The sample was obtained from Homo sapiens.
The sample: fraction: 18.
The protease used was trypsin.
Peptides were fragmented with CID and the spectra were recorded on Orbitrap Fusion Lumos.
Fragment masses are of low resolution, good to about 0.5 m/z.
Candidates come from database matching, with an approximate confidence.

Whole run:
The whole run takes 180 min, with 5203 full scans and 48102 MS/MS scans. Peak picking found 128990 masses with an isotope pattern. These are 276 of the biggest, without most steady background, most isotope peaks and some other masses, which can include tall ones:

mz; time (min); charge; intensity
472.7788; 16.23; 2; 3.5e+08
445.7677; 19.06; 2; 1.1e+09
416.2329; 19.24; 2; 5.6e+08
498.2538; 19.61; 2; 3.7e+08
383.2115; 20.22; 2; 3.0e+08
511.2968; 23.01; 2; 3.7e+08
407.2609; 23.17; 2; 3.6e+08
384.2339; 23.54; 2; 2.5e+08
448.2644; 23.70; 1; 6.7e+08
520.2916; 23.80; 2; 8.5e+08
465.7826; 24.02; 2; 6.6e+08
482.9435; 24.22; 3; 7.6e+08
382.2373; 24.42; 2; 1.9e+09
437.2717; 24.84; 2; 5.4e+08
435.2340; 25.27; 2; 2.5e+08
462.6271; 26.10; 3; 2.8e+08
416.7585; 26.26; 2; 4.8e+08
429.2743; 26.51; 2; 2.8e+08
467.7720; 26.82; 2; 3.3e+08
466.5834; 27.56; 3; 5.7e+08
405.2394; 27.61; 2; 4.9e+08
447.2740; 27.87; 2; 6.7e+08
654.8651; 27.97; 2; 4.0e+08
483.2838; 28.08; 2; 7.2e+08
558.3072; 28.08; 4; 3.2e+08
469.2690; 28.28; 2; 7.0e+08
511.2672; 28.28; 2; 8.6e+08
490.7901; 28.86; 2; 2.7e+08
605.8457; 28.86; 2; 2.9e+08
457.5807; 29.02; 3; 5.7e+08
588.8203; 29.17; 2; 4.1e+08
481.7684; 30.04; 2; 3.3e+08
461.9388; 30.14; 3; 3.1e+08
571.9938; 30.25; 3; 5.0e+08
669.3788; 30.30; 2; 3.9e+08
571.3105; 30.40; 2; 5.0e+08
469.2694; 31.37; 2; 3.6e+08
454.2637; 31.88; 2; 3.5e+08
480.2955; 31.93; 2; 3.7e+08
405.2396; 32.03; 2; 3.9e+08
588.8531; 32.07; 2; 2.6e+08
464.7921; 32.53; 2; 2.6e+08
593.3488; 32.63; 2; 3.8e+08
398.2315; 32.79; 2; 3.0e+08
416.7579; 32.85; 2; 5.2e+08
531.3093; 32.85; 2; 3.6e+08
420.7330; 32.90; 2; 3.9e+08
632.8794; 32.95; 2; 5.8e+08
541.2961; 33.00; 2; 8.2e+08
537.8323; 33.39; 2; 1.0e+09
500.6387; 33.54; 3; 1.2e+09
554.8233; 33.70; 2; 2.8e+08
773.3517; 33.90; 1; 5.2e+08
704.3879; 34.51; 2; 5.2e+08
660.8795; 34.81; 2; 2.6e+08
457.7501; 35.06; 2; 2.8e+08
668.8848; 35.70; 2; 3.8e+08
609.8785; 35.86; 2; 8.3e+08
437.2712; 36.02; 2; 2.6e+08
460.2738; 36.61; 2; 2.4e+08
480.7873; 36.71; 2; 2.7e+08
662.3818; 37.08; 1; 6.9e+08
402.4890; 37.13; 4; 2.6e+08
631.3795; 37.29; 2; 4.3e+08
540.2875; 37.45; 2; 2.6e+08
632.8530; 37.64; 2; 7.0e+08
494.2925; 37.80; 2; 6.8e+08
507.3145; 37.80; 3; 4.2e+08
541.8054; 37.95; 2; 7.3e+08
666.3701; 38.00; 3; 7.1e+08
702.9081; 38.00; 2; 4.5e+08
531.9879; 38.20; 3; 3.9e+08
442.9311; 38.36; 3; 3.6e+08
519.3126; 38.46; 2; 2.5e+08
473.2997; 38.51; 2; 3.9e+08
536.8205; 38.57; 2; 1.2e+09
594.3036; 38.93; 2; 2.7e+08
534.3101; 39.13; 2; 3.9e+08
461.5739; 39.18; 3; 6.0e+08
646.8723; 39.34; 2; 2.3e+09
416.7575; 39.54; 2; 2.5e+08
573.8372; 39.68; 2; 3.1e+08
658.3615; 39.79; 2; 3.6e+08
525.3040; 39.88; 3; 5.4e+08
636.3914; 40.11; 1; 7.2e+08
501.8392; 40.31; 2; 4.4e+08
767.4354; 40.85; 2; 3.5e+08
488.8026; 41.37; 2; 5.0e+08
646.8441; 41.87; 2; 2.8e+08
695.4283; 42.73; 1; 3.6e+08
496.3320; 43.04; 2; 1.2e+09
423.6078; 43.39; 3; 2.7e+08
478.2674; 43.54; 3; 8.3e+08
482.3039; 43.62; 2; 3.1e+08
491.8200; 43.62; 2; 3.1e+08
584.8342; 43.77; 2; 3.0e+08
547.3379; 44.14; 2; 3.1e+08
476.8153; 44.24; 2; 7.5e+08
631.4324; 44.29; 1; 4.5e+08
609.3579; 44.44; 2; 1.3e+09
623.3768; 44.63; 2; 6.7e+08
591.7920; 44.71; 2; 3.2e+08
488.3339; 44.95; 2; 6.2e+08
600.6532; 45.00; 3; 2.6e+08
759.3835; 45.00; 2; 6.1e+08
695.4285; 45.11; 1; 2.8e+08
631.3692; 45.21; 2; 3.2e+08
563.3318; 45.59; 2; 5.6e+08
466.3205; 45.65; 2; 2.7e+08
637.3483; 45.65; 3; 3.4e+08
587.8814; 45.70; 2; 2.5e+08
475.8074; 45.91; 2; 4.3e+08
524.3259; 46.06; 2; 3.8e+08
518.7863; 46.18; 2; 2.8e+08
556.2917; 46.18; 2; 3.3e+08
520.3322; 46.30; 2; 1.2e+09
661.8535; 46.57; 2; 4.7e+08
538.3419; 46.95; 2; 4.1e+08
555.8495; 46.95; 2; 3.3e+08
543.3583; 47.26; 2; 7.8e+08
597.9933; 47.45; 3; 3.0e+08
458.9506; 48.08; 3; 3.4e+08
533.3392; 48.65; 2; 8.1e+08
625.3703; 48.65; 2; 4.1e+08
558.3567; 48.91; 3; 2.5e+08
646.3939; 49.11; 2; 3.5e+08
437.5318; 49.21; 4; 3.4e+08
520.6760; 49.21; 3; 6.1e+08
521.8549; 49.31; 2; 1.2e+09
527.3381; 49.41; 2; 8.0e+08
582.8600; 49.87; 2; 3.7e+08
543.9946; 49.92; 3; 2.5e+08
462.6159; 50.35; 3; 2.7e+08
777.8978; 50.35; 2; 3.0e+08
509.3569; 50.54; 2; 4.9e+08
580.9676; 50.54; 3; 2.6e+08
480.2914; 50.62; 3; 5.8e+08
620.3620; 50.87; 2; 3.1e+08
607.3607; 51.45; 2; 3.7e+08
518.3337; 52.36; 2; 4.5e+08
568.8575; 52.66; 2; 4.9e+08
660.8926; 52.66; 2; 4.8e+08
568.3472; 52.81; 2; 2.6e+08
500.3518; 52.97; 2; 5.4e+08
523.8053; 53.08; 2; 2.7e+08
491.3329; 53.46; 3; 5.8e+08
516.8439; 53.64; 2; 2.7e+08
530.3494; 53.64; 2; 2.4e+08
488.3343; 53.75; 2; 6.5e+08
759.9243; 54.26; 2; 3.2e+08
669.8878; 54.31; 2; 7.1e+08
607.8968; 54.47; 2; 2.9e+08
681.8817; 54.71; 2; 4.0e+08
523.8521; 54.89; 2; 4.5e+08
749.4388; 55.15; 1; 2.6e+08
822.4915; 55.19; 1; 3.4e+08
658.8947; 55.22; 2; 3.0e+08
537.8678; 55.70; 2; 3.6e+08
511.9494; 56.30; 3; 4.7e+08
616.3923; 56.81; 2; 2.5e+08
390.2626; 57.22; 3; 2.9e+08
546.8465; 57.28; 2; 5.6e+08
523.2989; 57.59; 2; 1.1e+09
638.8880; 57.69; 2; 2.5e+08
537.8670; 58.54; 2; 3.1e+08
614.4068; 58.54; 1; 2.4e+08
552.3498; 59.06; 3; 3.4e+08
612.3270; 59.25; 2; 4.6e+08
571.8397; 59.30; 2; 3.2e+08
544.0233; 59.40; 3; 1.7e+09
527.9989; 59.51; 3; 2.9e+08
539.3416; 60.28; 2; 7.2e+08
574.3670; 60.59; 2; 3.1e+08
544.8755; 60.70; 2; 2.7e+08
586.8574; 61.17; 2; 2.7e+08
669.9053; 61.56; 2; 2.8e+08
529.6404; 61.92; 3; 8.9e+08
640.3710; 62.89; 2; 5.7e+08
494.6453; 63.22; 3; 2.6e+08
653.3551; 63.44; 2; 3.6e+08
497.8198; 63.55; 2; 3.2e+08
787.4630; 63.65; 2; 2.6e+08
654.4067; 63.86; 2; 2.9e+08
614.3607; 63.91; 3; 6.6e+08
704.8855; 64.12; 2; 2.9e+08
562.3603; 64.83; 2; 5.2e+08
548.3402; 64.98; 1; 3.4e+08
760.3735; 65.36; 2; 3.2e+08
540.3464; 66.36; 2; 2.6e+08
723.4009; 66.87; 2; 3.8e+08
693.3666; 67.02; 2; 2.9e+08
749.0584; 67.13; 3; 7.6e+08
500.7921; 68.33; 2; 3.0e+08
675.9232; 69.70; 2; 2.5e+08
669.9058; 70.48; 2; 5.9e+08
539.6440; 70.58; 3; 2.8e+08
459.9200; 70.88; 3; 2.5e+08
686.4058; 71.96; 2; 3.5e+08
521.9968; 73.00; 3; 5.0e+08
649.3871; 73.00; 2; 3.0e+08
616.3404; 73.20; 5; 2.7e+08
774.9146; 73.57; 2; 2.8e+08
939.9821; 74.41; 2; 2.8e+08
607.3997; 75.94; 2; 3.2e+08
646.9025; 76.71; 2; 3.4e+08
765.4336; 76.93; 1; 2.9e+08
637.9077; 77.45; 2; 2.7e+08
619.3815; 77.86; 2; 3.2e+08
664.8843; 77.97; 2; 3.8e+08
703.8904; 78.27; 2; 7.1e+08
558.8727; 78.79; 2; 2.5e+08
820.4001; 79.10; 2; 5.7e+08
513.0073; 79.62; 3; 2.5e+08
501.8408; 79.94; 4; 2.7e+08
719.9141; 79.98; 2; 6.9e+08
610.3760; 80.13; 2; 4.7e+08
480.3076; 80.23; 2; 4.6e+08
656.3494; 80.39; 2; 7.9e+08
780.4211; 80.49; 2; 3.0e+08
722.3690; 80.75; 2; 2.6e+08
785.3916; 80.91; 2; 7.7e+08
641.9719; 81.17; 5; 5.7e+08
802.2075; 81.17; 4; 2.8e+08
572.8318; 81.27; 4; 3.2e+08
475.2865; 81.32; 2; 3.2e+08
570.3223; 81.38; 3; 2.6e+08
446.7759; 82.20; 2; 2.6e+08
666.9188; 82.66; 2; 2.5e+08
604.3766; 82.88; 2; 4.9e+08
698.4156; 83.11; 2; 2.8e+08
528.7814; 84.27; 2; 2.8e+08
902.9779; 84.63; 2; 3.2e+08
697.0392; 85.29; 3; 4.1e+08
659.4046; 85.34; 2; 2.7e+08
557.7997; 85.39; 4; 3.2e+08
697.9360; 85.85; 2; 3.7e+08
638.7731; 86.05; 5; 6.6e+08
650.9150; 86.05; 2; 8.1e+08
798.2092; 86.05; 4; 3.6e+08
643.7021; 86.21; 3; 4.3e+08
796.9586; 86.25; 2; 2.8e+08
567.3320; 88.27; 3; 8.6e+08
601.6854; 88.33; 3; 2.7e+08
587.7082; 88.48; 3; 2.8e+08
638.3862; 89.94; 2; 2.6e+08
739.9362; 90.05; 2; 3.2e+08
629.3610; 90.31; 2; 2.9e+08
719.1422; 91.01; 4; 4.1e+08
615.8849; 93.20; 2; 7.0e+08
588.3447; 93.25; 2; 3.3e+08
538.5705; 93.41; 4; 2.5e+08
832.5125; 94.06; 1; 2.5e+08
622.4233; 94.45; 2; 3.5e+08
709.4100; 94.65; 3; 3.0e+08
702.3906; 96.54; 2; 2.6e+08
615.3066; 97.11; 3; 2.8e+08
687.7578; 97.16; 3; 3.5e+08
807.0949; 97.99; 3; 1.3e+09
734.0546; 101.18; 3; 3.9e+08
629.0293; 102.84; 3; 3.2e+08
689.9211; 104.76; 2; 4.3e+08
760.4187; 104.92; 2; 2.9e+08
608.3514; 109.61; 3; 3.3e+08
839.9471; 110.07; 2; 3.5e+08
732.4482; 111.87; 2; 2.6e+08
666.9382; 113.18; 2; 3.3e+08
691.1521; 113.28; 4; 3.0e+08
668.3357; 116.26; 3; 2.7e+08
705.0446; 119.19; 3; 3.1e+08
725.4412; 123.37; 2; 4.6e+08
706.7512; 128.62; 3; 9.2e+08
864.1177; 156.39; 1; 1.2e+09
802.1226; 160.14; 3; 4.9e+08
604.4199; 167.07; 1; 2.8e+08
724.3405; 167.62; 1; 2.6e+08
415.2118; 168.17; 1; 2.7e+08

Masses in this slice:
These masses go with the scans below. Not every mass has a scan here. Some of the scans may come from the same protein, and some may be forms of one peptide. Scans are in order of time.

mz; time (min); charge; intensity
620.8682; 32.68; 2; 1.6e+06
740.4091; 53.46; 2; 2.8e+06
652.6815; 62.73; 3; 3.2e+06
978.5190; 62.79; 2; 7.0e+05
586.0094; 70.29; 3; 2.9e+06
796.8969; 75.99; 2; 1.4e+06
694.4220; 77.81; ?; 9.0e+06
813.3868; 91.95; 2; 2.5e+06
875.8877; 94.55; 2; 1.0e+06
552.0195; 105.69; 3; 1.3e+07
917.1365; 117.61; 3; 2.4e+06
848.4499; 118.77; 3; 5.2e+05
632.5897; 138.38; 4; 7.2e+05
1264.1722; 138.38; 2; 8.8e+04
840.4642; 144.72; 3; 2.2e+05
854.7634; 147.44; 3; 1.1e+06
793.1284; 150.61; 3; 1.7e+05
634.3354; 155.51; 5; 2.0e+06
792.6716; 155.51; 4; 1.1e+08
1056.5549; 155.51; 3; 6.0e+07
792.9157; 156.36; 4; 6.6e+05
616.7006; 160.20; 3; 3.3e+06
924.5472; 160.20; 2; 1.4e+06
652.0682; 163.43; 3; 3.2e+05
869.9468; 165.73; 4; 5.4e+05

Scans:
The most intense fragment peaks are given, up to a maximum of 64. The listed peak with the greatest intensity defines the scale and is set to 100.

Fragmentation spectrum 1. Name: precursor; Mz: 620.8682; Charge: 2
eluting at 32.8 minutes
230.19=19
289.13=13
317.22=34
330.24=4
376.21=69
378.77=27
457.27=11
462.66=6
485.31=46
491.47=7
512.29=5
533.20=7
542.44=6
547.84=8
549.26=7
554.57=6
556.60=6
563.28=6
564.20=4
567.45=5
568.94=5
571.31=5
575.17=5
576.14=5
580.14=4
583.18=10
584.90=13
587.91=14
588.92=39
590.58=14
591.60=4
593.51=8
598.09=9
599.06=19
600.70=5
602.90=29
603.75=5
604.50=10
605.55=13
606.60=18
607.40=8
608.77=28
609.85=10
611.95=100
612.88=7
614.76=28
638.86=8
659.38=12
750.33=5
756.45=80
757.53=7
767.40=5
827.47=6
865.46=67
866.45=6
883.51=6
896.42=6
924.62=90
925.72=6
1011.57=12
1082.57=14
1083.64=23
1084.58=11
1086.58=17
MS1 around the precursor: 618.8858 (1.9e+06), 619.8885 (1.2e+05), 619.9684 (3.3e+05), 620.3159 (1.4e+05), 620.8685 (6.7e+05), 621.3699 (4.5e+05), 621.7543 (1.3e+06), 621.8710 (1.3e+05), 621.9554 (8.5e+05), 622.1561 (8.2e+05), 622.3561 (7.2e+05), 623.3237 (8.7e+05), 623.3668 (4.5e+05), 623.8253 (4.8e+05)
Rank 1: (tmt)-SPAPPADK(tmt)
ID confidence: 0.99
From: Nuclear receptor corepressor 2 (NCOR2, Q9Y618)
Peak assignments:
a1	289.13
b1	317.22
y4++	330.24
y1	376.21
y5++	378.77
a3	457.27
b3	485.31
precursor-H2O++	611.95
y4	659.38
b6	750.33
y5	756.45
y5 iso1	757.53
y6	827.47
b7	865.46
b7 iso1	866.45
y7	924.62
y7 iso1	925.72

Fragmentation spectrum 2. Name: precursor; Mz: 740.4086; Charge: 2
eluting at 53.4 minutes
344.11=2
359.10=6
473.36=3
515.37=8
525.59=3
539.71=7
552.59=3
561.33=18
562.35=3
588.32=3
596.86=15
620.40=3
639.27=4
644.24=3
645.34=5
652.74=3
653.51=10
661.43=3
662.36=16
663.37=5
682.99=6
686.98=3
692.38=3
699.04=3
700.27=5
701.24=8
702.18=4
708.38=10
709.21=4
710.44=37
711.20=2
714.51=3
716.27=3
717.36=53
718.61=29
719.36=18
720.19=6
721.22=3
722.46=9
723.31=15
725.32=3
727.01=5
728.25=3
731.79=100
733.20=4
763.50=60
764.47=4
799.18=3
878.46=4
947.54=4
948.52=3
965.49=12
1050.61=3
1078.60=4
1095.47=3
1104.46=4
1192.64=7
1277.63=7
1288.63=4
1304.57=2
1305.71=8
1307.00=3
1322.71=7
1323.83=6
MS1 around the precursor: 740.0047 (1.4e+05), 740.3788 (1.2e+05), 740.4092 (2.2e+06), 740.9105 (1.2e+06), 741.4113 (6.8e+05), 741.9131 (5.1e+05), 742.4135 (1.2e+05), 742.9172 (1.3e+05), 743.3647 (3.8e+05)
Rank 1: (tmt)-ERSDTFINLR
ID confidence: 0.99
From: Calpain-2 catalytic subunit (CAPN2, P17655)
Peak assignments:
y9++	561.33
b8++	596.86
y5-NH3	645.34
b9++	653.51
y5	662.36
y5 iso1	663.37
b4-NH3	700.27
b4	717.36
precursor-H2O++	731.79
y6	763.50
y6 iso1	764.47
y7	878.46
y8 or b6	965.49
a7	1050.61
b7	1078.60
b8	1192.64
b9-NH3	1288.63
b9	1305.71

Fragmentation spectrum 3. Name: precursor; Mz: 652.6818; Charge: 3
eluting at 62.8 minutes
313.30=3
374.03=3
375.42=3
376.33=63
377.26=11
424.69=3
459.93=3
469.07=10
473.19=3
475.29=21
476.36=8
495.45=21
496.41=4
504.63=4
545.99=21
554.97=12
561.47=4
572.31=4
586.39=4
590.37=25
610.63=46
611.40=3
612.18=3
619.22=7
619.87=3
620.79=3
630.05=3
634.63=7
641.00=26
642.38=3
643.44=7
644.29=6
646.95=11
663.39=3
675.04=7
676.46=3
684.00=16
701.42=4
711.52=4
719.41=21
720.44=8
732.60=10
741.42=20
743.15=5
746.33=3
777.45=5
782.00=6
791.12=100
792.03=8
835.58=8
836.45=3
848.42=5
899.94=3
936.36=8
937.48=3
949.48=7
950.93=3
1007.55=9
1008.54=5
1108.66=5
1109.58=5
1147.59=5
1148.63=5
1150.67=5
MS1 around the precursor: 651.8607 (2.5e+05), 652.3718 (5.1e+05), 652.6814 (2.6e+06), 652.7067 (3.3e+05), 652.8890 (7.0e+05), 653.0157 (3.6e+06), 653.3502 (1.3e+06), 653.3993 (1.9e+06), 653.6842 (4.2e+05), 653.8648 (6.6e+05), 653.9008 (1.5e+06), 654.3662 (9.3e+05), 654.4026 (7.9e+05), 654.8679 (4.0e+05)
Rank 1: (tmt)-AFTNTATATEEDVK(tmt)
ID confidence: 0.99
From: Sterile alpha motif domain-containing protein 9 (SAMD9, Q5K651)
Peak assignments:
y1	376.33
y1 iso1	377.26
b7++	469.07
y2	475.29
y2 iso1	476.36
b8-H2O++	495.45
b9-H2O++	545.99
b9++	554.97
y8++	561.47
y3-H2O	572.31
y3	590.37
b10-H2O++	610.63
precursor-H2O+++	646.95
b4	663.39
b11++	684.00
y4-H2O	701.42
y4	719.41
y4 iso1	720.44
b12-H2O++	732.60
b12++	741.42
b13++	791.12
b6	835.58
b6 iso1	836.45
y5	848.42
b7	936.36
b7 iso1	937.48
y6	949.48
b8	1007.55
b8 iso1	1008.54
b9	1108.66

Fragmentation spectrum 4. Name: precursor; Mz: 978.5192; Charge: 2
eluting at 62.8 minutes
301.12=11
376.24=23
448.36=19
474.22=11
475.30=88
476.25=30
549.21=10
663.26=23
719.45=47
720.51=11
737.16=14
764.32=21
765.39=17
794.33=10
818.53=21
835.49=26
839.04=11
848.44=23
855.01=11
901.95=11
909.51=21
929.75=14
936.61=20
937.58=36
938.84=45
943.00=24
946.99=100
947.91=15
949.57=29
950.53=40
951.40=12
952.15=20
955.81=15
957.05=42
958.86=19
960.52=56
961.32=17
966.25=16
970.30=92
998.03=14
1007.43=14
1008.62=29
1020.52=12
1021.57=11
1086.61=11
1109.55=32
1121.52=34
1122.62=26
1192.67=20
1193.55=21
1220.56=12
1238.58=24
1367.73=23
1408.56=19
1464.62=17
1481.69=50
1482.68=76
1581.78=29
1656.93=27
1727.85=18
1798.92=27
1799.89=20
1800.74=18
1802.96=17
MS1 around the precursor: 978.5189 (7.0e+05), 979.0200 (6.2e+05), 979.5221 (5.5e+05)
The same neutral mass as scan 3, in a different charge state and at about the same time. The peaks in common include that scan's b6, b7, b8, y1, y2, y4, y5 and y6.
Rank 1: (tmt)-AFTNTATATEEDVK(tmt)
ID confidence: 0.99
From: Sterile alpha motif domain-containing protein 9 (SAMD9, Q5K651)
Peak assignments:
b1	301.12
y1	376.24
b2	448.36
y2	475.30
y2 iso1	476.25
b3	549.21
b4	663.26
y4	719.45
y4 iso1	720.51
b5	764.32
b6-NH3	818.53
b6	835.49
y5	848.44
b7	936.61
y6	949.57
b8	1007.43
y7	1020.52
y8	1121.52
y8 iso1	1122.62
y9	1192.67
b10-NH3	1220.56
b12-NH3	1464.62
b12	1481.69

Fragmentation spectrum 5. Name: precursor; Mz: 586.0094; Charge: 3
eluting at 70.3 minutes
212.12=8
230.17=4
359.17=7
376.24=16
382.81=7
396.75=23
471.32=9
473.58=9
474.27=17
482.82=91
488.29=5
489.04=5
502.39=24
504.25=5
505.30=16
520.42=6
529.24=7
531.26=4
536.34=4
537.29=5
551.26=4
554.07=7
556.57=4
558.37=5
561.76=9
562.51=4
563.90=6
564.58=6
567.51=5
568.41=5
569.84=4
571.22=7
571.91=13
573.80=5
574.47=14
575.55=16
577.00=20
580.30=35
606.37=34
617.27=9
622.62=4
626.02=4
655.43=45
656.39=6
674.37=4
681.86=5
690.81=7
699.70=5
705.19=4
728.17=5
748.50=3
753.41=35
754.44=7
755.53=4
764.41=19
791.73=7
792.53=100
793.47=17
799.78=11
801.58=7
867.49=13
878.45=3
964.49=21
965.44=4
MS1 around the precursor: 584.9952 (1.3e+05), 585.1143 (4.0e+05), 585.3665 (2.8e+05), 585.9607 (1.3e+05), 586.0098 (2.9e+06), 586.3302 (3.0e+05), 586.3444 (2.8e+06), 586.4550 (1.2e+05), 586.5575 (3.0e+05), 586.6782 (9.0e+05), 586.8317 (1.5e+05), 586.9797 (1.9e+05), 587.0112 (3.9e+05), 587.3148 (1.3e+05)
Rank 1: (tmt)-QLLAHPNFTEK(tmt)
ID confidence: 0.99
From: Transformation/transcription domain-associated protein (TRRAP, Q9Y4A5)
Peak assignments:
y1	376.24
b5++	396.75
b2	471.32
y6++	482.82
y2-NH3	488.29
b7++	502.39
y2	505.30
y7++	551.26
precursor-H2O+++	580.30
y3	606.37
b9-H2O++	617.27
b4	655.43
b4 iso1	656.39
y4	753.41
y4 iso1	754.44
b5	792.53
b5 iso1	793.47
y5	867.49
y6	964.49
y6 iso1	965.44

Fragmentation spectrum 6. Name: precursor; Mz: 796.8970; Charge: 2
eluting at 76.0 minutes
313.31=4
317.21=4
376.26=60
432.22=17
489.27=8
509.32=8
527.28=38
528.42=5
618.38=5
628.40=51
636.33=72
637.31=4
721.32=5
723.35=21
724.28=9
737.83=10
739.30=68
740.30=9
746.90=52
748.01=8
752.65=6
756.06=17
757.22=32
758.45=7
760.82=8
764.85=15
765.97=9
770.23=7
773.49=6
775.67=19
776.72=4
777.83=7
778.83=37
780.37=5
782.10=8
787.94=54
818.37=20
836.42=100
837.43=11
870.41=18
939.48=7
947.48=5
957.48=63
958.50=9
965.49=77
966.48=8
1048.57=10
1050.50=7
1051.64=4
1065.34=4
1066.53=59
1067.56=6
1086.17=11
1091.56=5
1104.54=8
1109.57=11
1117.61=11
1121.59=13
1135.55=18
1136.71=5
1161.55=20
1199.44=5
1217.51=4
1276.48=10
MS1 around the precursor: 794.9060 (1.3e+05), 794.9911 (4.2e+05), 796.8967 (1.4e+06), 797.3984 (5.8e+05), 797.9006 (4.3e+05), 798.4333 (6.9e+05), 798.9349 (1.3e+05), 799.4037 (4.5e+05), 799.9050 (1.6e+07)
Rank 1: (tmt)-SDGFSIETC(triox)K(tmt)
ID confidence: 0.90
From: Calpain-2 catalytic subunit (CAPN2, P17655)
Peak assignments:
b1	317.21
y1	376.26
b2	432.22
b3	489.27
y2-H2O	509.32
y2	527.28
y2 iso1	528.42
b4-H2O	618.38
y3	628.40
b4	636.33
b4 iso1	637.31
b5	723.35
b5 iso1	724.28
y4-H2O	739.30
y4	757.22
precursor-H2O++	787.94
b6-H2O	818.37
b6	836.42
b6 iso1	837.43
y5	870.41
y6-H2O	939.48
b7-H2O	947.48
y6	957.48
y6 iso1	958.50
b7	965.49
b7 iso1	966.48
b8-H2O	1048.57
b8	1066.53
b8 iso1	1067.56
y7	1104.54
y8	1161.55
b9-H2O	1199.44
b9	1217.51
y9	1276.48

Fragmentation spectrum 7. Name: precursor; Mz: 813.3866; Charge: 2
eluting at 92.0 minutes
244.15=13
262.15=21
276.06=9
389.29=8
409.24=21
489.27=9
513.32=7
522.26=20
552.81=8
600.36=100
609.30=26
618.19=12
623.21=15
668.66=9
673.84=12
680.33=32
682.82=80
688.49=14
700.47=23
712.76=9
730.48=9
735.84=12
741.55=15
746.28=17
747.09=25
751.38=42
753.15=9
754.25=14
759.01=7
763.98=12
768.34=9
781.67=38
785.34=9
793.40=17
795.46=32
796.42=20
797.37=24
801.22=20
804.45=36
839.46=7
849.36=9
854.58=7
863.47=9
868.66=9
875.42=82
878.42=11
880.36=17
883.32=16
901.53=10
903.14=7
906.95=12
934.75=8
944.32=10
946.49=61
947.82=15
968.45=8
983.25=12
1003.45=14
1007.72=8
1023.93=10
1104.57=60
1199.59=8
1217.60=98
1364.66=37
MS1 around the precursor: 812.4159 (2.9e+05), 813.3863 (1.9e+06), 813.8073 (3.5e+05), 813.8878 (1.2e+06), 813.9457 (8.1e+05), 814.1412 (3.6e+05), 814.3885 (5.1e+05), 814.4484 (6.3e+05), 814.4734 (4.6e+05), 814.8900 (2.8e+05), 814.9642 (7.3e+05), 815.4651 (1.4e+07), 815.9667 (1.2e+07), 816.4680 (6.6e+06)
Rank 1: (tmt)-NEC(cam)LEAGTLFQD
ID confidence: 0.99
From: Calpain-2 catalytic subunit (CAPN2, P17655)
Peak assignments:
y2-H2O	244.15
y2	262.15
y3	409.24
y4	522.26
y5	623.21
y6	680.33
b4	746.28
y7	751.38
precursor-H2O++	804.45
b5	875.42
y8	880.36
b6	946.49
b7	1003.45
b8	1104.57
b9-H2O	1199.59
b9	1217.60
b10	1364.66

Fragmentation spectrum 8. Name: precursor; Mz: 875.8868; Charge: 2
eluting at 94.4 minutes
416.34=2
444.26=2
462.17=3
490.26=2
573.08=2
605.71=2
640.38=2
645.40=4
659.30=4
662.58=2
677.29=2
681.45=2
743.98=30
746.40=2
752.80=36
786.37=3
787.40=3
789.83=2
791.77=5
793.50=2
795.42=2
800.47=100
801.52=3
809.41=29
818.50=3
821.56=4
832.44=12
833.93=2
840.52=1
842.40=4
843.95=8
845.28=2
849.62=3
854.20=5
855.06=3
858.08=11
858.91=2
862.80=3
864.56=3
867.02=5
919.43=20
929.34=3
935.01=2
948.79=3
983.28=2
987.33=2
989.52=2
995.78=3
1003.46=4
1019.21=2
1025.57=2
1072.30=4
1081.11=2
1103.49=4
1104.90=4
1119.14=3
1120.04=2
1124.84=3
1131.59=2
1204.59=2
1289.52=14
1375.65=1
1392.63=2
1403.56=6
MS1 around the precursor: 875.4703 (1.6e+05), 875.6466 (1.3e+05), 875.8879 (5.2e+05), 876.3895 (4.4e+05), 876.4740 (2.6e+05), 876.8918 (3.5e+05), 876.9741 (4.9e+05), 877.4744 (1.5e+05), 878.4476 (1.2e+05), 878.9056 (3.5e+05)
Rank 1: (tmt)-WNDNC(cam)PSWNTID
ID confidence: 0.80
From: Calpain-2 catalytic subunit (CAPN2, P17655), if the peptide is right
Peak assignments:
y4-H2O	444.26
y4	462.17
b3	645.40
y7	832.44
precursor-H2O++	867.02
b5	919.43
b7	1103.49
b8	1289.52
b9	1403.56

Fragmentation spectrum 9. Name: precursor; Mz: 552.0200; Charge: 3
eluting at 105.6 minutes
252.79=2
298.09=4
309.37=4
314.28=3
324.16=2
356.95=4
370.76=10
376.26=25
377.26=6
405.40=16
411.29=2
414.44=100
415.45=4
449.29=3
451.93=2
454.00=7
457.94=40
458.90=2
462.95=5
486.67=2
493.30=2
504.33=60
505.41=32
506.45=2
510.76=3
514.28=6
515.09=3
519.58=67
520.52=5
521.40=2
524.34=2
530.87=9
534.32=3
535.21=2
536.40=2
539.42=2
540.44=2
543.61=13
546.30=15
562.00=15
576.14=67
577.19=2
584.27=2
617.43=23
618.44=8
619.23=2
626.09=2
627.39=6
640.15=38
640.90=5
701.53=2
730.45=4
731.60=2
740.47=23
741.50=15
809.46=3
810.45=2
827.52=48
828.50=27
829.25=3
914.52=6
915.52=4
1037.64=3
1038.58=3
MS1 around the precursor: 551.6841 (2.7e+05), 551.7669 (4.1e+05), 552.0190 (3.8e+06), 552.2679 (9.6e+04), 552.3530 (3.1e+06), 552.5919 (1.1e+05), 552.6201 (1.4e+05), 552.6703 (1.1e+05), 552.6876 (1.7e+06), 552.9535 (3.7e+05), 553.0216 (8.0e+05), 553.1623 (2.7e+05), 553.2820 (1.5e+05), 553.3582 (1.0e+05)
Rank 1: (tmt)-FHLISPLIQK(tmt)
ID confidence: 0.99
From: Nardilysin (NRDC, O43847)
Peak assignments:
b3++	314.28
b4++	370.76
y1	376.26
b5-H2O++ or y5-H2O++	405.40
y5++ or b5++	414.44
y6++	457.94
b6++	462.95
y2	504.33
b2	514.28
b7++	519.58
precursor-H2O+++	546.30
y8-H2O++	562.00
b8++	576.14
y3	617.43
y3 iso1	618.44
b3	627.39
b9++	640.15
y4	730.45
y4 iso1	731.60
b4	740.47
b5-H2O	809.46
y5 or b5	827.52
y6	914.52
y6 iso1	915.52
b7	1037.64
b7 iso1	1038.58

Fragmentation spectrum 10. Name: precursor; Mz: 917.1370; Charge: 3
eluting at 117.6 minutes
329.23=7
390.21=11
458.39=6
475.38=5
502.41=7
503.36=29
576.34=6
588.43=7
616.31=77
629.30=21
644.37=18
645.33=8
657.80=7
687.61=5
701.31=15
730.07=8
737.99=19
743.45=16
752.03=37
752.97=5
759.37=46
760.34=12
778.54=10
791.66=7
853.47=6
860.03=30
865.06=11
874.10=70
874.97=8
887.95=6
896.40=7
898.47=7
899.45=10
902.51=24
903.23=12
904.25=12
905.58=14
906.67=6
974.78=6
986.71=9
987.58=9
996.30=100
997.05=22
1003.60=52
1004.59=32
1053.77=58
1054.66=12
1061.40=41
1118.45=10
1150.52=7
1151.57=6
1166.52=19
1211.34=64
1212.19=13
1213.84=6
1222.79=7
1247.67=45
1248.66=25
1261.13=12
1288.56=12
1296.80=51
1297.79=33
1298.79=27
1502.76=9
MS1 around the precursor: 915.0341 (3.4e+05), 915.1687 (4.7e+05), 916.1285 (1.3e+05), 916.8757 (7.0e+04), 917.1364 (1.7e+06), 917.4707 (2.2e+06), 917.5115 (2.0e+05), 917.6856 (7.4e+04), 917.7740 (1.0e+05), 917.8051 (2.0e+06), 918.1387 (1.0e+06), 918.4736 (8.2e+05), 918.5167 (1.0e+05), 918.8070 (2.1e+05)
Rank 1: (tmt)-VWEDRPSSAGSTPFPYNPLIMR
ID confidence: 0.99
From: Nuclear receptor corepressor 2 (NCOR2, Q9Y618)
Peak assignments:
b1	329.23
b5++	458.39
y8++	502.41
a3	616.31
y5 or b9++	629.30
b3	644.37
b3 iso1	645.33
b10++	657.80
b11++	701.31
y13-H2O++	737.99
y6	743.45
b12++	752.03
b4	759.37
b4 iso1	760.34
b14-H2O++	865.06
b14++	874.10
b5-NH3	898.47
y18++	996.30
y8	1003.60
y8 iso1	1004.59
y19++	1053.77
b17++	1061.40
y20++	1118.45
y9	1150.52
y9 iso1	1151.57
b19++	1166.52
y21++	1211.34
b20-H2O++	1213.84
b20++	1222.79
y10	1247.67
y10 iso1	1248.66
b21++	1288.56
b12	1502.76

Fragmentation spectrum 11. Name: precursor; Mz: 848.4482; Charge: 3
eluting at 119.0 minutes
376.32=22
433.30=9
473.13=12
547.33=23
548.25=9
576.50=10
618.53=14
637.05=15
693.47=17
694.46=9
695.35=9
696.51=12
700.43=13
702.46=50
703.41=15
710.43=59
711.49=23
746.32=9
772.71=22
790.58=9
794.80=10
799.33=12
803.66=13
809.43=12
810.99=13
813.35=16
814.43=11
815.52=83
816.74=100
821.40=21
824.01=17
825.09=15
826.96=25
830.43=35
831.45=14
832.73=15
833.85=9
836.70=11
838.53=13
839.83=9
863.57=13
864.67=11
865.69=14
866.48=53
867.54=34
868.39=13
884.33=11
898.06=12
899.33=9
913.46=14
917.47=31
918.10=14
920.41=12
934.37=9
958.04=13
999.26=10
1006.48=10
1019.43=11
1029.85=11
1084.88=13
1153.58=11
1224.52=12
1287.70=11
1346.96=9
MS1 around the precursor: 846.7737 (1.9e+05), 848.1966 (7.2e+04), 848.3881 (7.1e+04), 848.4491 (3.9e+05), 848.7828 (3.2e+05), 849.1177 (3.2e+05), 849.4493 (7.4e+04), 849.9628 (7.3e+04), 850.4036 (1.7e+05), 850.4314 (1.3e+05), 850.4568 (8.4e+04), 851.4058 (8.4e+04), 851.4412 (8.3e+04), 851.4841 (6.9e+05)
Rank 1: (tmt)-DMIILPEM(ox)VGSM(ox)VGVYNGK(tmt)
ID confidence: 0.85
Other candidates: (tmt)-DM(ox)IILPEMVGSM(ox)VGVYNGK(tmt), 0.10
The fragments leave the site open.
From: Small ribosomal subunit protein uS19 (RPS15, P62841)
Peak assignments, assuming the first:
y1	376.32
y2	433.30
y3	547.33
y3 iso1	548.25
b4	702.46
b4 iso1	703.41
y4	710.43
y4 iso1	711.49
y5	809.43
b5	815.52
y13++	816.74
b13-H2O++	830.43
y6	866.48
y6 iso1	867.54
b15++	917.47
b16++	999.26
b18++	1084.88
b9	1287.70

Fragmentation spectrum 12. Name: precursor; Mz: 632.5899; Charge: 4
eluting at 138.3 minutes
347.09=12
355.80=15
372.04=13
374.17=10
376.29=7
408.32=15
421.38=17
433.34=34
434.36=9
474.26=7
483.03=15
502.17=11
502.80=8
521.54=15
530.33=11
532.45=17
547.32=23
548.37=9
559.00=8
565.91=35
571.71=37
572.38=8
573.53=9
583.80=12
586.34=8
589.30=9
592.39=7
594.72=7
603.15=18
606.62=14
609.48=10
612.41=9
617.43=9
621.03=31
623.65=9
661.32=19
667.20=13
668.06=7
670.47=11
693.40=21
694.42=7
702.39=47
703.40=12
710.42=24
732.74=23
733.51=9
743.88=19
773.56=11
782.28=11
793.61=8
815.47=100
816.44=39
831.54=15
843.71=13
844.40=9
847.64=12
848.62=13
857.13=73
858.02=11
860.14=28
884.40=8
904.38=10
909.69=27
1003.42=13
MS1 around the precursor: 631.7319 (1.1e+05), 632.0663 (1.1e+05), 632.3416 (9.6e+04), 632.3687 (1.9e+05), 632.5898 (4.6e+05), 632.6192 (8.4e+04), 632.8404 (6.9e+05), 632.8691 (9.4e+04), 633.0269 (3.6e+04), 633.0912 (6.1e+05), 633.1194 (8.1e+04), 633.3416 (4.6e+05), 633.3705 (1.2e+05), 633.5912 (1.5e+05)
Relative to scan 11, this peptide measures about 15.99 Da lighter. Recurring here: that scan's b4, b5, y1, y2, y3 and y4. Shifted by that mass, divided by the ion's charge: scan 11's b15++ to 909.69.
Rank 1: (tmt)-DMIILPEM(ox)VGSMVGVYNGK(tmt)
ID confidence: 0.98
From: Small ribosomal subunit protein uS19 (RPS15, P62841)
Peak assignments:
y4++	355.80
y1	376.29
y2	433.34
y2 iso1	434.36
y3-NH3	530.33
y3	547.32
y3 iso1	548.37
b3	589.30
y9++	592.39
y10++	621.03
y11++	670.47
y4-NH3	693.40
y4-NH3 iso1	694.42
b4	702.39
b4 iso1	703.40
y4	710.42
y12++	743.88
b5	815.47
b5 iso1	816.44
b13++	831.54
y14++	857.13
b14++	860.14
b15++	909.69

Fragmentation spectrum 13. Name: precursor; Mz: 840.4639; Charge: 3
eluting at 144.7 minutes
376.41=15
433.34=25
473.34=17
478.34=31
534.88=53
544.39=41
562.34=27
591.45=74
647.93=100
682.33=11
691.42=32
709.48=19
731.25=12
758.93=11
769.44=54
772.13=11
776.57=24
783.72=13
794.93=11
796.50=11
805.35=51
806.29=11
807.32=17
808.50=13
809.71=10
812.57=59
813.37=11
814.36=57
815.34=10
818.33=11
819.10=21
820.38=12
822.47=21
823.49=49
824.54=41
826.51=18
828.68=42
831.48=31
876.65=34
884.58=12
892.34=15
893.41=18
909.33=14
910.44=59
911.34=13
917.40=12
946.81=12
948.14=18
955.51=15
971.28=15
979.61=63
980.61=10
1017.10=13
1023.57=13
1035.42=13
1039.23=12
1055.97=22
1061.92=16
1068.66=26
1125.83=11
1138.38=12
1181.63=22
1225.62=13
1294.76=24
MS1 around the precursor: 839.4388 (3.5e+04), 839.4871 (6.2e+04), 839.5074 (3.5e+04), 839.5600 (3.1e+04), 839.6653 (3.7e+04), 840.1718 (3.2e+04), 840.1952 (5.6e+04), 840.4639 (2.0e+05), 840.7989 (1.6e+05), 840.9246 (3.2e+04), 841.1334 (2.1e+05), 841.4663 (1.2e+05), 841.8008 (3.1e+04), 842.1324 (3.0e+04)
Rank 1: (tmt)-LQN(deam)GLQALLISDLSNM(ox)EGK(tmt)
ID confidence: 0.85
Other candidates: (tmt)-LQNGLQ(deam)ALLISDLSNM(ox)EGK(tmt), 0.05; (tmt)-LQ(deam)NGLQALLISDLSNM(ox)EGK(tmt), 0.05
The fragments leave the site open.
From: Nardilysin (NRDC, O43847)
Peak assignments, assuming the first:
y1	376.41
y2	433.34
y3	562.34
b9++	591.45
b10++	647.93
b11++	691.42
y4	709.48
b13-H2O++	796.50
b13++	805.35
y13++	818.33
y5	823.49
b6	884.58
y6-NH3	893.41
y6	910.44
y6 iso1	911.34
b7	955.51
b16++	979.61
y7	1023.57
b8	1068.66
b9	1181.63
y9	1225.62
b10	1294.76

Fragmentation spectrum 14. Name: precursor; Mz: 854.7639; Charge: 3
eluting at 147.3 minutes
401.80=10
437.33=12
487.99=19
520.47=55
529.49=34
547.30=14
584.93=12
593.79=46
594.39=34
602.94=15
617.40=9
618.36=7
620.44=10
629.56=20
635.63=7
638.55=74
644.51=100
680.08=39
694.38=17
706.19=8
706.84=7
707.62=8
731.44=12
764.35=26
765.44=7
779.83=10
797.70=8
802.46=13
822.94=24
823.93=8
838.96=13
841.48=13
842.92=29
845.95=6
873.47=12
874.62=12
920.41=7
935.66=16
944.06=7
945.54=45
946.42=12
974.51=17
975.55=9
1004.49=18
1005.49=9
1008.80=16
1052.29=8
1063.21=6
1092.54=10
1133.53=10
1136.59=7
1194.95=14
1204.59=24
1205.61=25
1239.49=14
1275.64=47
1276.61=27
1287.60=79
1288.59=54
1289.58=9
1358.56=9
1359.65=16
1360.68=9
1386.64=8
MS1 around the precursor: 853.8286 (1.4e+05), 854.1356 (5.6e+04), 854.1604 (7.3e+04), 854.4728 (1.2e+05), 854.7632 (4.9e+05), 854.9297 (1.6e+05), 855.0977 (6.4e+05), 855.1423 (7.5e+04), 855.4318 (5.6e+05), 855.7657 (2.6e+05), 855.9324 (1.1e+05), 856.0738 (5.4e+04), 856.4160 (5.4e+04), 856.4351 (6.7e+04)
Rank 1: (tmt)-MGSLLAATTEAPGEYFFSDGIR
ID confidence: 0.99
From: Inosine-5'-monophosphate dehydrogenase 2 (IMPDH2, P12268)
Peak assignments:
y5	547.30
b4	618.36
b11-H2O++	629.56
b11++	638.55
y11++	644.51
y12++	680.08
y6	694.38
b5	731.44
b14++	779.83
b6	802.46
y7	841.48
b7	873.47
b8	974.51
b8 iso1	975.55
y8	1004.49
y8 iso1	1005.49
b17++	1008.80
b18++	1052.29
y21-H2O++	1092.54
y9	1133.53
b10	1204.59
b11	1275.64
b11 iso1	1276.61
y11	1287.60
y11 iso1	1288.59
y12	1358.56

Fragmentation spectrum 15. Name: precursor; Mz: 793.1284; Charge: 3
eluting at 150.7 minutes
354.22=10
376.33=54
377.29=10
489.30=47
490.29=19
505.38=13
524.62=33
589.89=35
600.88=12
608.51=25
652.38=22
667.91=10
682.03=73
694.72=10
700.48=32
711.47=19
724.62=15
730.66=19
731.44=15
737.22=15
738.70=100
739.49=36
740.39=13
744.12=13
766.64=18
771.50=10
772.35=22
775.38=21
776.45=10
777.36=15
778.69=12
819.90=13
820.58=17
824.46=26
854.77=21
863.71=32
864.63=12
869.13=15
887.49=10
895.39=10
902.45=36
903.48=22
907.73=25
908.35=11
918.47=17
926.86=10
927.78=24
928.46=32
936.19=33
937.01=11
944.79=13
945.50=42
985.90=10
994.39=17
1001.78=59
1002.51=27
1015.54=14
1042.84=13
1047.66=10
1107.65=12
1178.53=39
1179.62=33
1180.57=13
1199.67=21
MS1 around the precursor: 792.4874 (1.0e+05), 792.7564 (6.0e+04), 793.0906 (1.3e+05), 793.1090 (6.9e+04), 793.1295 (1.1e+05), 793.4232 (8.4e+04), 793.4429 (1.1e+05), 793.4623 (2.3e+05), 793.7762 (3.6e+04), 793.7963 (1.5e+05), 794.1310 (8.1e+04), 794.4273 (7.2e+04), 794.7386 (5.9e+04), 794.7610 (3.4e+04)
Rank 1: (tmt)-VLQHILNPAFLYSFEK(tmt)
ID confidence: 0.99
From: Transformation/transcription domain-associated protein (TRRAP, Q9Y4A5)
Peak assignments:
b4++	354.22
y1	376.33
y1 iso1	377.29
y2	505.38
b7++	524.62
b9++ or y8-H2O++	608.51
y3	652.38
b10++	682.03
b11++	738.70
b12++	819.90
b5	820.58
b13++	863.71
y5	902.45
y5 iso1	903.48
b15++	1001.78
y6	1015.54
b7	1047.66

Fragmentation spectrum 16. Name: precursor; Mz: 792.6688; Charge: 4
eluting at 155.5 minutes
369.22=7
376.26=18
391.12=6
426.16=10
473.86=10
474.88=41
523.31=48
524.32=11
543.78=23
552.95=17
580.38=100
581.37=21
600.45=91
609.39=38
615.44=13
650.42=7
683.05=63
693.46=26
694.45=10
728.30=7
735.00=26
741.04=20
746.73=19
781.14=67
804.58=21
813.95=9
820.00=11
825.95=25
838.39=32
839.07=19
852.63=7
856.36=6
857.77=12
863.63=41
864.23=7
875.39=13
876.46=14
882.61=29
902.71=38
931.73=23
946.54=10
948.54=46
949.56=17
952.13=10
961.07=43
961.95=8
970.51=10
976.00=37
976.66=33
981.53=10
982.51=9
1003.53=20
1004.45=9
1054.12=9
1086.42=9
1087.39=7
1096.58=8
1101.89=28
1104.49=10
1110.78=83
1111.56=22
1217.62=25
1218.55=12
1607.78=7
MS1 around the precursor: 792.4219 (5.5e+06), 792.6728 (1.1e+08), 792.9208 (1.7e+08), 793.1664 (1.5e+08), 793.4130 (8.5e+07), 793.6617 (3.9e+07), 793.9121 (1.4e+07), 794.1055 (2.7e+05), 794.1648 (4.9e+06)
Relative to scan 7, this peptide measures about 1541.89 Da heavier. Recurring here: that scan's b5, b6, b7, b8 and b9.
Rank 1: (tmt)-NEC(cam)LEAGTLFQDPSFPAIPSALGFK(tmt)
ID confidence: 0.99
From: Calpain-2 catalytic subunit (CAPN2, P17655)
Peak assignments:
y1	376.26
b6++	473.86
y7++	474.88
y2	523.31
y2 iso1	524.32
b8++	552.95
y3	580.38
y3 iso1	581.37
b9++	609.39
y10++	615.44
b10++	683.05
y4	693.46
y4 iso1	694.45
b4-H2O	728.30
y13++	781.14
b12++	804.58
y14++	838.39
b5	875.39
y15++	902.71
b6	946.54
y7	948.54
y7 iso1	949.56
b15-H2O++	961.07
y16++	976.00
b7	1003.53
b7 iso1	1004.45
b17++	1054.12
b8-H2O	1086.42
b8-H2O iso1	1087.39
b8	1104.49
b18++	1110.78
b9	1217.62
b9 iso1	1218.55
b12	1607.78

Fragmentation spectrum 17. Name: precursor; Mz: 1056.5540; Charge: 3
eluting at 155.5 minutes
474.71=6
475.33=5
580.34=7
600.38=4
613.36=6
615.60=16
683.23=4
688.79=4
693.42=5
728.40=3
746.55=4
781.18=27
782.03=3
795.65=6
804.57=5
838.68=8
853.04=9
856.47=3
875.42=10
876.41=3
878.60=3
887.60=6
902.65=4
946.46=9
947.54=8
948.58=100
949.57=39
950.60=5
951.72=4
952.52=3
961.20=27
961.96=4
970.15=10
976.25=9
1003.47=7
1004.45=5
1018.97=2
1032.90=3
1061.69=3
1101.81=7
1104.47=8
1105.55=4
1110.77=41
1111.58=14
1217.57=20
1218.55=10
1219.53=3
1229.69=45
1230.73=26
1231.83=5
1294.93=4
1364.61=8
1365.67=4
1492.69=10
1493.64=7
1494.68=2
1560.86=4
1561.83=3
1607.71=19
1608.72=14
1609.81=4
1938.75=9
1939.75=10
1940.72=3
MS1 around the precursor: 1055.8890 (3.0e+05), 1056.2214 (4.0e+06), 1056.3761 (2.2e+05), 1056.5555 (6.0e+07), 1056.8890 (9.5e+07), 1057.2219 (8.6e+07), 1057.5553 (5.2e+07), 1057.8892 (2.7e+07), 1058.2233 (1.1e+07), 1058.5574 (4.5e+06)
Same neutral mass as scan 16, at another charge and at about the same time. Shared peaks include that scan's y4, y7, y7++, y10++, y13++, y14++, y15++ and y16++.
Rank 1: (tmt)-NEC(cam)LEAGTLFQDPSFPAIPSALGFK(tmt)
ID confidence: 0.99
From: Calpain-2 catalytic subunit (CAPN2, P17655)
Peak assignments:
y7++	474.71
y3	580.34
y10++	615.60
y11++	688.79
y4	693.42
b4-H2O	728.40
y13++	781.18
b12++	804.57
y14++	838.68
b13++	853.04
b5	875.42
b5 iso1	876.41
y15++	902.65
b6	946.46
y7	948.58
y7 iso1	949.57
b15-H2O++	961.20
b15++	970.15
y16++	976.25
b7	1003.47
b7 iso1	1004.45
y8	1061.69
b8	1104.47
b8 iso1	1105.55
b18++	1110.77
b9	1217.57
b9 iso1	1218.55
y10	1229.69
y10 iso1	1230.73
b10	1364.61
b10 iso1	1365.67
b11	1492.69
b11 iso1	1493.64
y13	1560.86
y13 iso1	1561.83
b12	1607.71
b12 iso1	1608.72
b15	1938.75
b15 iso1	1939.75

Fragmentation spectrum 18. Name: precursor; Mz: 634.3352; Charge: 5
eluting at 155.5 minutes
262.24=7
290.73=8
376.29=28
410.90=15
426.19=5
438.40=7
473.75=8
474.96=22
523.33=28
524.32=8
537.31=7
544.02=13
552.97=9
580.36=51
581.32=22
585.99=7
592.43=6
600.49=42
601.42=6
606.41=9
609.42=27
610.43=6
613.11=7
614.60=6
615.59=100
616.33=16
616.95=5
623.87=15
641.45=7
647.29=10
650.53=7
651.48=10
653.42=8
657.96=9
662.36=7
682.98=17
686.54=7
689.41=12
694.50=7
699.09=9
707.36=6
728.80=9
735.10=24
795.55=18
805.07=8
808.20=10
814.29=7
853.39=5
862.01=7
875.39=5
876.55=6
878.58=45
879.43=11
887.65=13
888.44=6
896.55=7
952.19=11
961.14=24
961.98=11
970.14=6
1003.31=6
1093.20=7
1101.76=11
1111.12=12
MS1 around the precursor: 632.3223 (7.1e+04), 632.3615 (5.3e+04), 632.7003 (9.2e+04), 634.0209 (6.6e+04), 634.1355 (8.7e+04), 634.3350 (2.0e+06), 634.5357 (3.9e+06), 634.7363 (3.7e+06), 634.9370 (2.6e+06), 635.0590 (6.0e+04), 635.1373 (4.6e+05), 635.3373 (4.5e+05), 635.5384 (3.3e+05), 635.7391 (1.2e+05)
Same neutral mass as scan 17, at another charge and at about the same time. Shared peaks include scan 17's b5, b7, b15++, y3, y7++ and y10++.
Rank 1: (tmt)-NEC(cam)LEAGTLFQDPSFPAIPSALGFK(tmt)
ID confidence: 0.90
From: Calpain-2 catalytic subunit (CAPN2, P17655)
Peak assignments:
y2++	262.24
y3++	290.73
y1	376.29
y7++	474.96
y2	523.33
y2 iso1	524.32
b8++	552.97
y3	580.36
y3 iso1	581.32
y10++	615.59
b3-NH3	616.33
b12-H2O++	795.55
b5	875.39
b14-H2O++	887.65
b14++	896.55
b15-H2O++	961.14
b15++	970.14
b7	1003.31
b18-H2O++	1101.76

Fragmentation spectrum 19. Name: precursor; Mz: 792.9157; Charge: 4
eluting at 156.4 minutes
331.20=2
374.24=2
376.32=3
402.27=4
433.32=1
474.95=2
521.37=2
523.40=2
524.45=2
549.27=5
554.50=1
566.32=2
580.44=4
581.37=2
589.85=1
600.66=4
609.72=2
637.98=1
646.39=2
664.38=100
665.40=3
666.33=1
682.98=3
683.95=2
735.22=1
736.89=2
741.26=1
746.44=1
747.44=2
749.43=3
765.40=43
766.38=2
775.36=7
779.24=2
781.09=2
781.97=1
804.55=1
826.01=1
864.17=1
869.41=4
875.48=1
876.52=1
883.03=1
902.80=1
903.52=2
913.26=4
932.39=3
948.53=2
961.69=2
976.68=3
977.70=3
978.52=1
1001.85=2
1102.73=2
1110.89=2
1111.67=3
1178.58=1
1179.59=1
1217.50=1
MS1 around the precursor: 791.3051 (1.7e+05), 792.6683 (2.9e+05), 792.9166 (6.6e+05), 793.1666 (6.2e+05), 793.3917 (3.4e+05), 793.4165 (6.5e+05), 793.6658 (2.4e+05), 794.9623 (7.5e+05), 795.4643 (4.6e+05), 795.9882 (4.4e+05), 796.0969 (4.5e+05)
Rank 1: (tmt)-NEC(cam)LEAGTLFQDPSFPAIPSALGFK(tmt) isolated at M+1
ID confidence: 0.45
Other candidates: (tmt)-NEC(cam)LEAGTLFQ(deam)DPSFPAIPSALGFK(tmt), 0.15; (tmt)-N(deam)EC(cam)LEAGTLFQDPSFPAIPSALGFK(tmt), 0.05
From: Calpain-2 catalytic subunit (CAPN2, P17655), if the peptide is right
Peak assignments, assuming the first:
y1	376.32
y7++	474.95
y2	523.40
y3	580.44
y3 iso1	581.37
y13++	781.09
b18++	1110.89
y19++	1111.67

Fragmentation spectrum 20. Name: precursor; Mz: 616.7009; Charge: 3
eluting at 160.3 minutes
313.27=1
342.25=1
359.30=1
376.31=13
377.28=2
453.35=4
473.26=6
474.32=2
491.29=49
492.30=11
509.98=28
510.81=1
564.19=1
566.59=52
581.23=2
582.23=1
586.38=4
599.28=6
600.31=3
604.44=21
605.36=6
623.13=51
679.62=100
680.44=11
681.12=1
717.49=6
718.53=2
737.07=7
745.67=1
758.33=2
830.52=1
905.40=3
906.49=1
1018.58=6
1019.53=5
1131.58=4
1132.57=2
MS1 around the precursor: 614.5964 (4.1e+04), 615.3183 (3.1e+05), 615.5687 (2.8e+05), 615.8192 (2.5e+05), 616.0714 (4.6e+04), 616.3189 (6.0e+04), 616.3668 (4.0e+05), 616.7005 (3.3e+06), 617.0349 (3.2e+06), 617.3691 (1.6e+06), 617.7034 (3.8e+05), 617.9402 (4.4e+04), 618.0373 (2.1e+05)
Rank 1: (tmt)-NAVDEFLLLLDK(tmt)
ID confidence: 0.99
From: Mucosa-associated lymphoid tissue lymphoma translocation protein 1 (MALT1, Q9UDY8)
Peak assignments:
y1	376.31
y1 iso1	377.28
b6++	453.35
y2-H2O	473.26
y2-H2O iso1	474.32
y2	491.29
y2 iso1	492.30
b7++	509.98
b8++	566.59
y3-H2O	586.38
y3	604.44
y3 iso1	605.36
b9++	623.13
b10++	679.62
b11++	737.07
b6	905.40
b6 iso1	906.49
b7	1018.58
b7 iso1	1019.53
b8	1131.58
b8 iso1	1132.57

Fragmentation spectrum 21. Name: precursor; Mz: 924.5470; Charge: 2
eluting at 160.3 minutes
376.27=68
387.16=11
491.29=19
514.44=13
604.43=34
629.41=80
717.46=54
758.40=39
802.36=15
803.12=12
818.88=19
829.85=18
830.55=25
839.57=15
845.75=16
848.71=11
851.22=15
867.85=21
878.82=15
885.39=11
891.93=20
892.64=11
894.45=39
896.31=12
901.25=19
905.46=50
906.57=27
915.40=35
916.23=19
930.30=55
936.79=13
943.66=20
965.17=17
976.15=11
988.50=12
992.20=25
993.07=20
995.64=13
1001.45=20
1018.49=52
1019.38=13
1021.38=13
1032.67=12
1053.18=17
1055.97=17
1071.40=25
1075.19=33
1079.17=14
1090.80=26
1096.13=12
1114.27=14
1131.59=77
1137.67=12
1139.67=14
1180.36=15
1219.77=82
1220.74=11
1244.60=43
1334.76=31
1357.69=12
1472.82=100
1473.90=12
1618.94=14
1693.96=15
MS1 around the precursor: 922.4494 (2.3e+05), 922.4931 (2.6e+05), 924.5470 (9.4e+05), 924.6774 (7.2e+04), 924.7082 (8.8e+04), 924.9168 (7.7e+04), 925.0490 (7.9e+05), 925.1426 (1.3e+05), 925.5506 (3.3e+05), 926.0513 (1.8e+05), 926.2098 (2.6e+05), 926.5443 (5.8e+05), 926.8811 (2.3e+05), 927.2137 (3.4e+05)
Same neutral mass as scan 20, in a different charge state and at about the same time. The peaks in common include that scan's b6, b7, b8, y1, y2 and y3.
Rank 1: (tmt)-NAVDEFLLLLDK(tmt)
ID confidence: 0.99
From: Mucosa-associated lymphoid tissue lymphoma translocation protein 1 (MALT1, Q9UDY8)
Peak assignments:
y1	376.27
a2	387.16
y2	491.29
b3	514.44
y3	604.43
b4	629.41
y4	717.46
b5	758.40
y5	830.55
b6	905.46
b6 iso1	906.57
precursor-H2O++	915.40
y6	943.66
b7-NH3	1001.45
b7	1018.49
b7 iso1	1019.38
y7	1090.80
b8	1131.59
y8	1219.77
y8 iso1	1220.74
b9	1244.60
y9	1334.76
b10	1357.69
b11	1472.82
b11 iso1	1473.90

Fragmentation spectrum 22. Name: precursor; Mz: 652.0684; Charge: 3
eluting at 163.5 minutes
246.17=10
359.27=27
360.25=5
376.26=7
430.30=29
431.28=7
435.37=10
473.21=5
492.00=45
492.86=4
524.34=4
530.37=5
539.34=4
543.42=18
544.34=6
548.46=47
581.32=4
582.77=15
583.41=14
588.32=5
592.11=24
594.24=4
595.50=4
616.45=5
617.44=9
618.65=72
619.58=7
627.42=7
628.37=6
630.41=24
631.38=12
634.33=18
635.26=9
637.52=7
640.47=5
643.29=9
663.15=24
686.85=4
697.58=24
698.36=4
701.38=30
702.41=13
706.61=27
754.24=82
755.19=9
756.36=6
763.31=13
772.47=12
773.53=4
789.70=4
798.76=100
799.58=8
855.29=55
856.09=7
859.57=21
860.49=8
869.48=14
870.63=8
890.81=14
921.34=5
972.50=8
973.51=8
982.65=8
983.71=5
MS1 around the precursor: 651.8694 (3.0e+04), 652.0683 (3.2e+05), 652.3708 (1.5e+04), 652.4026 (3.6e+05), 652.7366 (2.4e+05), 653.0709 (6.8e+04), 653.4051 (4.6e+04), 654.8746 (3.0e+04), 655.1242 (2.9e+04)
Rank 1: (tmt)-AVLAGDLILSAASIALAR
ID confidence: 0.99
From: All trans-polyprenyl-diphosphate synthase PDSS1 (PDSS1, Q5T2R2)
Peak assignments:
y2	246.17
y3	359.27
y3 iso1	360.25
y4	430.30
y4 iso1	431.28
b8++	492.00
b9-H2O++	539.34
y5	543.42
y5 iso1	544.34
b9++	548.46
b10++	592.11
b11-H2O++	618.65
b11++	627.42
y6	630.41
y6 iso1	631.38
b12++	663.15
b13-H2O++	697.58
y7	701.38
y7 iso1	702.41
b13++	706.61
b14-H2O++	754.24
b14++	763.31
y8	772.47
y8 iso1	773.53
b15++	798.76
b16++	855.29
y9	859.57
y9 iso1	860.49
b7	869.48
b7 iso1	870.63
b17++	890.81
y10	972.50
b8	982.65
b8 iso1	983.71

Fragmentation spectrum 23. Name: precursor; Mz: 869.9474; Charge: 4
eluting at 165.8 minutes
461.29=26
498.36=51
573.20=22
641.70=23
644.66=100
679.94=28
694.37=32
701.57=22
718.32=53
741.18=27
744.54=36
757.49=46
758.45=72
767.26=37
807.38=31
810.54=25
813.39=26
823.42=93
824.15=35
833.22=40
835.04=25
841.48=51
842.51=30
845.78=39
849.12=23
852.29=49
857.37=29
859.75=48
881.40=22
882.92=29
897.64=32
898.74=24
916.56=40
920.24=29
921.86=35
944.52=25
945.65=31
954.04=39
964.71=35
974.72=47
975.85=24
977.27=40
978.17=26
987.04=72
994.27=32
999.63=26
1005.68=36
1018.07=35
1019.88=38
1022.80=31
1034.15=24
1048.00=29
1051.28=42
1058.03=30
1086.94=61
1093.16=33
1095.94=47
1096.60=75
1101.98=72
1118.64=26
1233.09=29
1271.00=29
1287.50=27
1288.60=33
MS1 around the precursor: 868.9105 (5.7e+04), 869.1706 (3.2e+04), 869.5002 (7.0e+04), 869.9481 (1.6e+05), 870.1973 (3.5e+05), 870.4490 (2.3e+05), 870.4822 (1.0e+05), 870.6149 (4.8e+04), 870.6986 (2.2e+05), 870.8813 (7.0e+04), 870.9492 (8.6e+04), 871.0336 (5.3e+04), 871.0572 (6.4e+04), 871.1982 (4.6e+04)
Compared with scan 14, the neutral mass is about 914.49 Da heavier. Recurring here: that scan's y6, y7, y11 and y12++. Moved by the same mass, divided by the ion's charge: scan 14's b11++ to 1095.94 (b21++ here), y11++ to 1101.98 (y21++ here).
Rank 1: (tmt)-ALALGASTVMMGSLLAATTEAPGEYFFSDGIR
ID confidence: 0.90
From: Inosine-5'-monophosphate dehydrogenase 2 (IMPDH2, P12268)
Peak assignments:
y12++	679.94
y6	694.37
b7	813.39
y7	841.48
y7 iso1	842.51
y16++	881.40
y17++	916.56
b21++	1095.94
y21++	1101.98
y11	1287.50

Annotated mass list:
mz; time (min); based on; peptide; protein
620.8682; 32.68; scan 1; (tmt)-SPAPPADK(tmt); NCOR2
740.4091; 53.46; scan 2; (tmt)-ERSDTFINLR; CAPN2
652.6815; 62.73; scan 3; (tmt)-AFTNTATATEEDVK(tmt); SAMD9
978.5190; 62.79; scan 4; (tmt)-AFTNTATATEEDVK(tmt); SAMD9
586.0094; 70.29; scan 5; (tmt)-QLLAHPNFTEK(tmt); TRRAP
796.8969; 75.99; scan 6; (tmt)-SDGFSIETC(triox)K(tmt); CAPN2
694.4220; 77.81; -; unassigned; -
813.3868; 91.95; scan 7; (tmt)-NEC(cam)LEAGTLFQD; CAPN2
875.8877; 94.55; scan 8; (tmt)-WNDNC(cam)PSWNTID (uncertain); CAPN2, if the peptide is right
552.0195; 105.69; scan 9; (tmt)-FHLISPLIQK(tmt); NRDC
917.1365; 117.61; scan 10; (tmt)-VWEDRPSSAGSTPFPYNPLIMR; NCOR2
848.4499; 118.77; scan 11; (tmt)-DMIILPEM(ox)VGSM(ox)VGVYNGK(tmt) (site uncertain); RPS15
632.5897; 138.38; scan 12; (tmt)-DMIILPEM(ox)VGSMVGVYNGK(tmt); RPS15
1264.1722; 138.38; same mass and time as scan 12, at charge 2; (tmt)-DMIILPEM(ox)VGSMVGVYNGK(tmt); RPS15
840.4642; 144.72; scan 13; (tmt)-LQN(deam)GLQALLISDLSNM(ox)EGK(tmt) (site uncertain); NRDC
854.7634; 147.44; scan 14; (tmt)-MGSLLAATTEAPGEYFFSDGIR; IMPDH2
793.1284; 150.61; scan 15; (tmt)-VLQHILNPAFLYSFEK(tmt); TRRAP
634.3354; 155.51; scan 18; (tmt)-NEC(cam)LEAGTLFQDPSFPAIPSALGFK(tmt); CAPN2
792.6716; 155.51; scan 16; (tmt)-NEC(cam)LEAGTLFQDPSFPAIPSALGFK(tmt); CAPN2
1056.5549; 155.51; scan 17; (tmt)-NEC(cam)LEAGTLFQDPSFPAIPSALGFK(tmt); CAPN2
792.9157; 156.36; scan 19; (tmt)-NEC(cam)LEAGTLFQDPSFPAIPSALGFK(tmt) isolated at M+1 (only a guess); CAPN2, if the peptide is right
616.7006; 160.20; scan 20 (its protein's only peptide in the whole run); (tmt)-NAVDEFLLLLDK(tmt); MALT1 (rests on one peptide)
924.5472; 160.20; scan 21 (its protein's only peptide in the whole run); (tmt)-NAVDEFLLLLDK(tmt); MALT1 (rests on one peptide)
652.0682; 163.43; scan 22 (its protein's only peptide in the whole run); (tmt)-AVLAGDLILSAASIALAR; PDSS1 (rests on one peptide)
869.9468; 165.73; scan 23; (tmt)-ALALGASTVMMGSLLAATTEAPGEYFFSDGIR; IMPDH2

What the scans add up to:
- Scans 1 and 10: 2 peptides of Nuclear receptor corepressor 2 (NCOR2, Q9Y618). These scans cover residues 1025-1032 and 2446-2467 of its 2514 residues.
- Scans 2, 6, 7, 16, 17 and 18: 4 peptides of Calpain-2 catalytic subunit (CAPN2, P17655). These scans cover residues 37-61, 460-469 and 569-578 of its 700 residues. Scans 8 and 19 may belong here too.
- Scans 5 and 15: 2 peptides of Transformation/transcription domain-associated protein (TRRAP, Q9Y4A5). These scans cover residues 986-996 and 1772-1787 of its 3859 residues.
- Scans 9 and 13: 2 peptides of Nardilysin (NRDC, O43847). These scans cover residues 118-136 and 708-717 of its 1151 residues.
- Scans 14 and 23: 2 peptides of Inosine-5'-monophosphate dehydrogenase 2 (IMPDH2, P12268). These scans cover residues 376-407 of its 514 residues.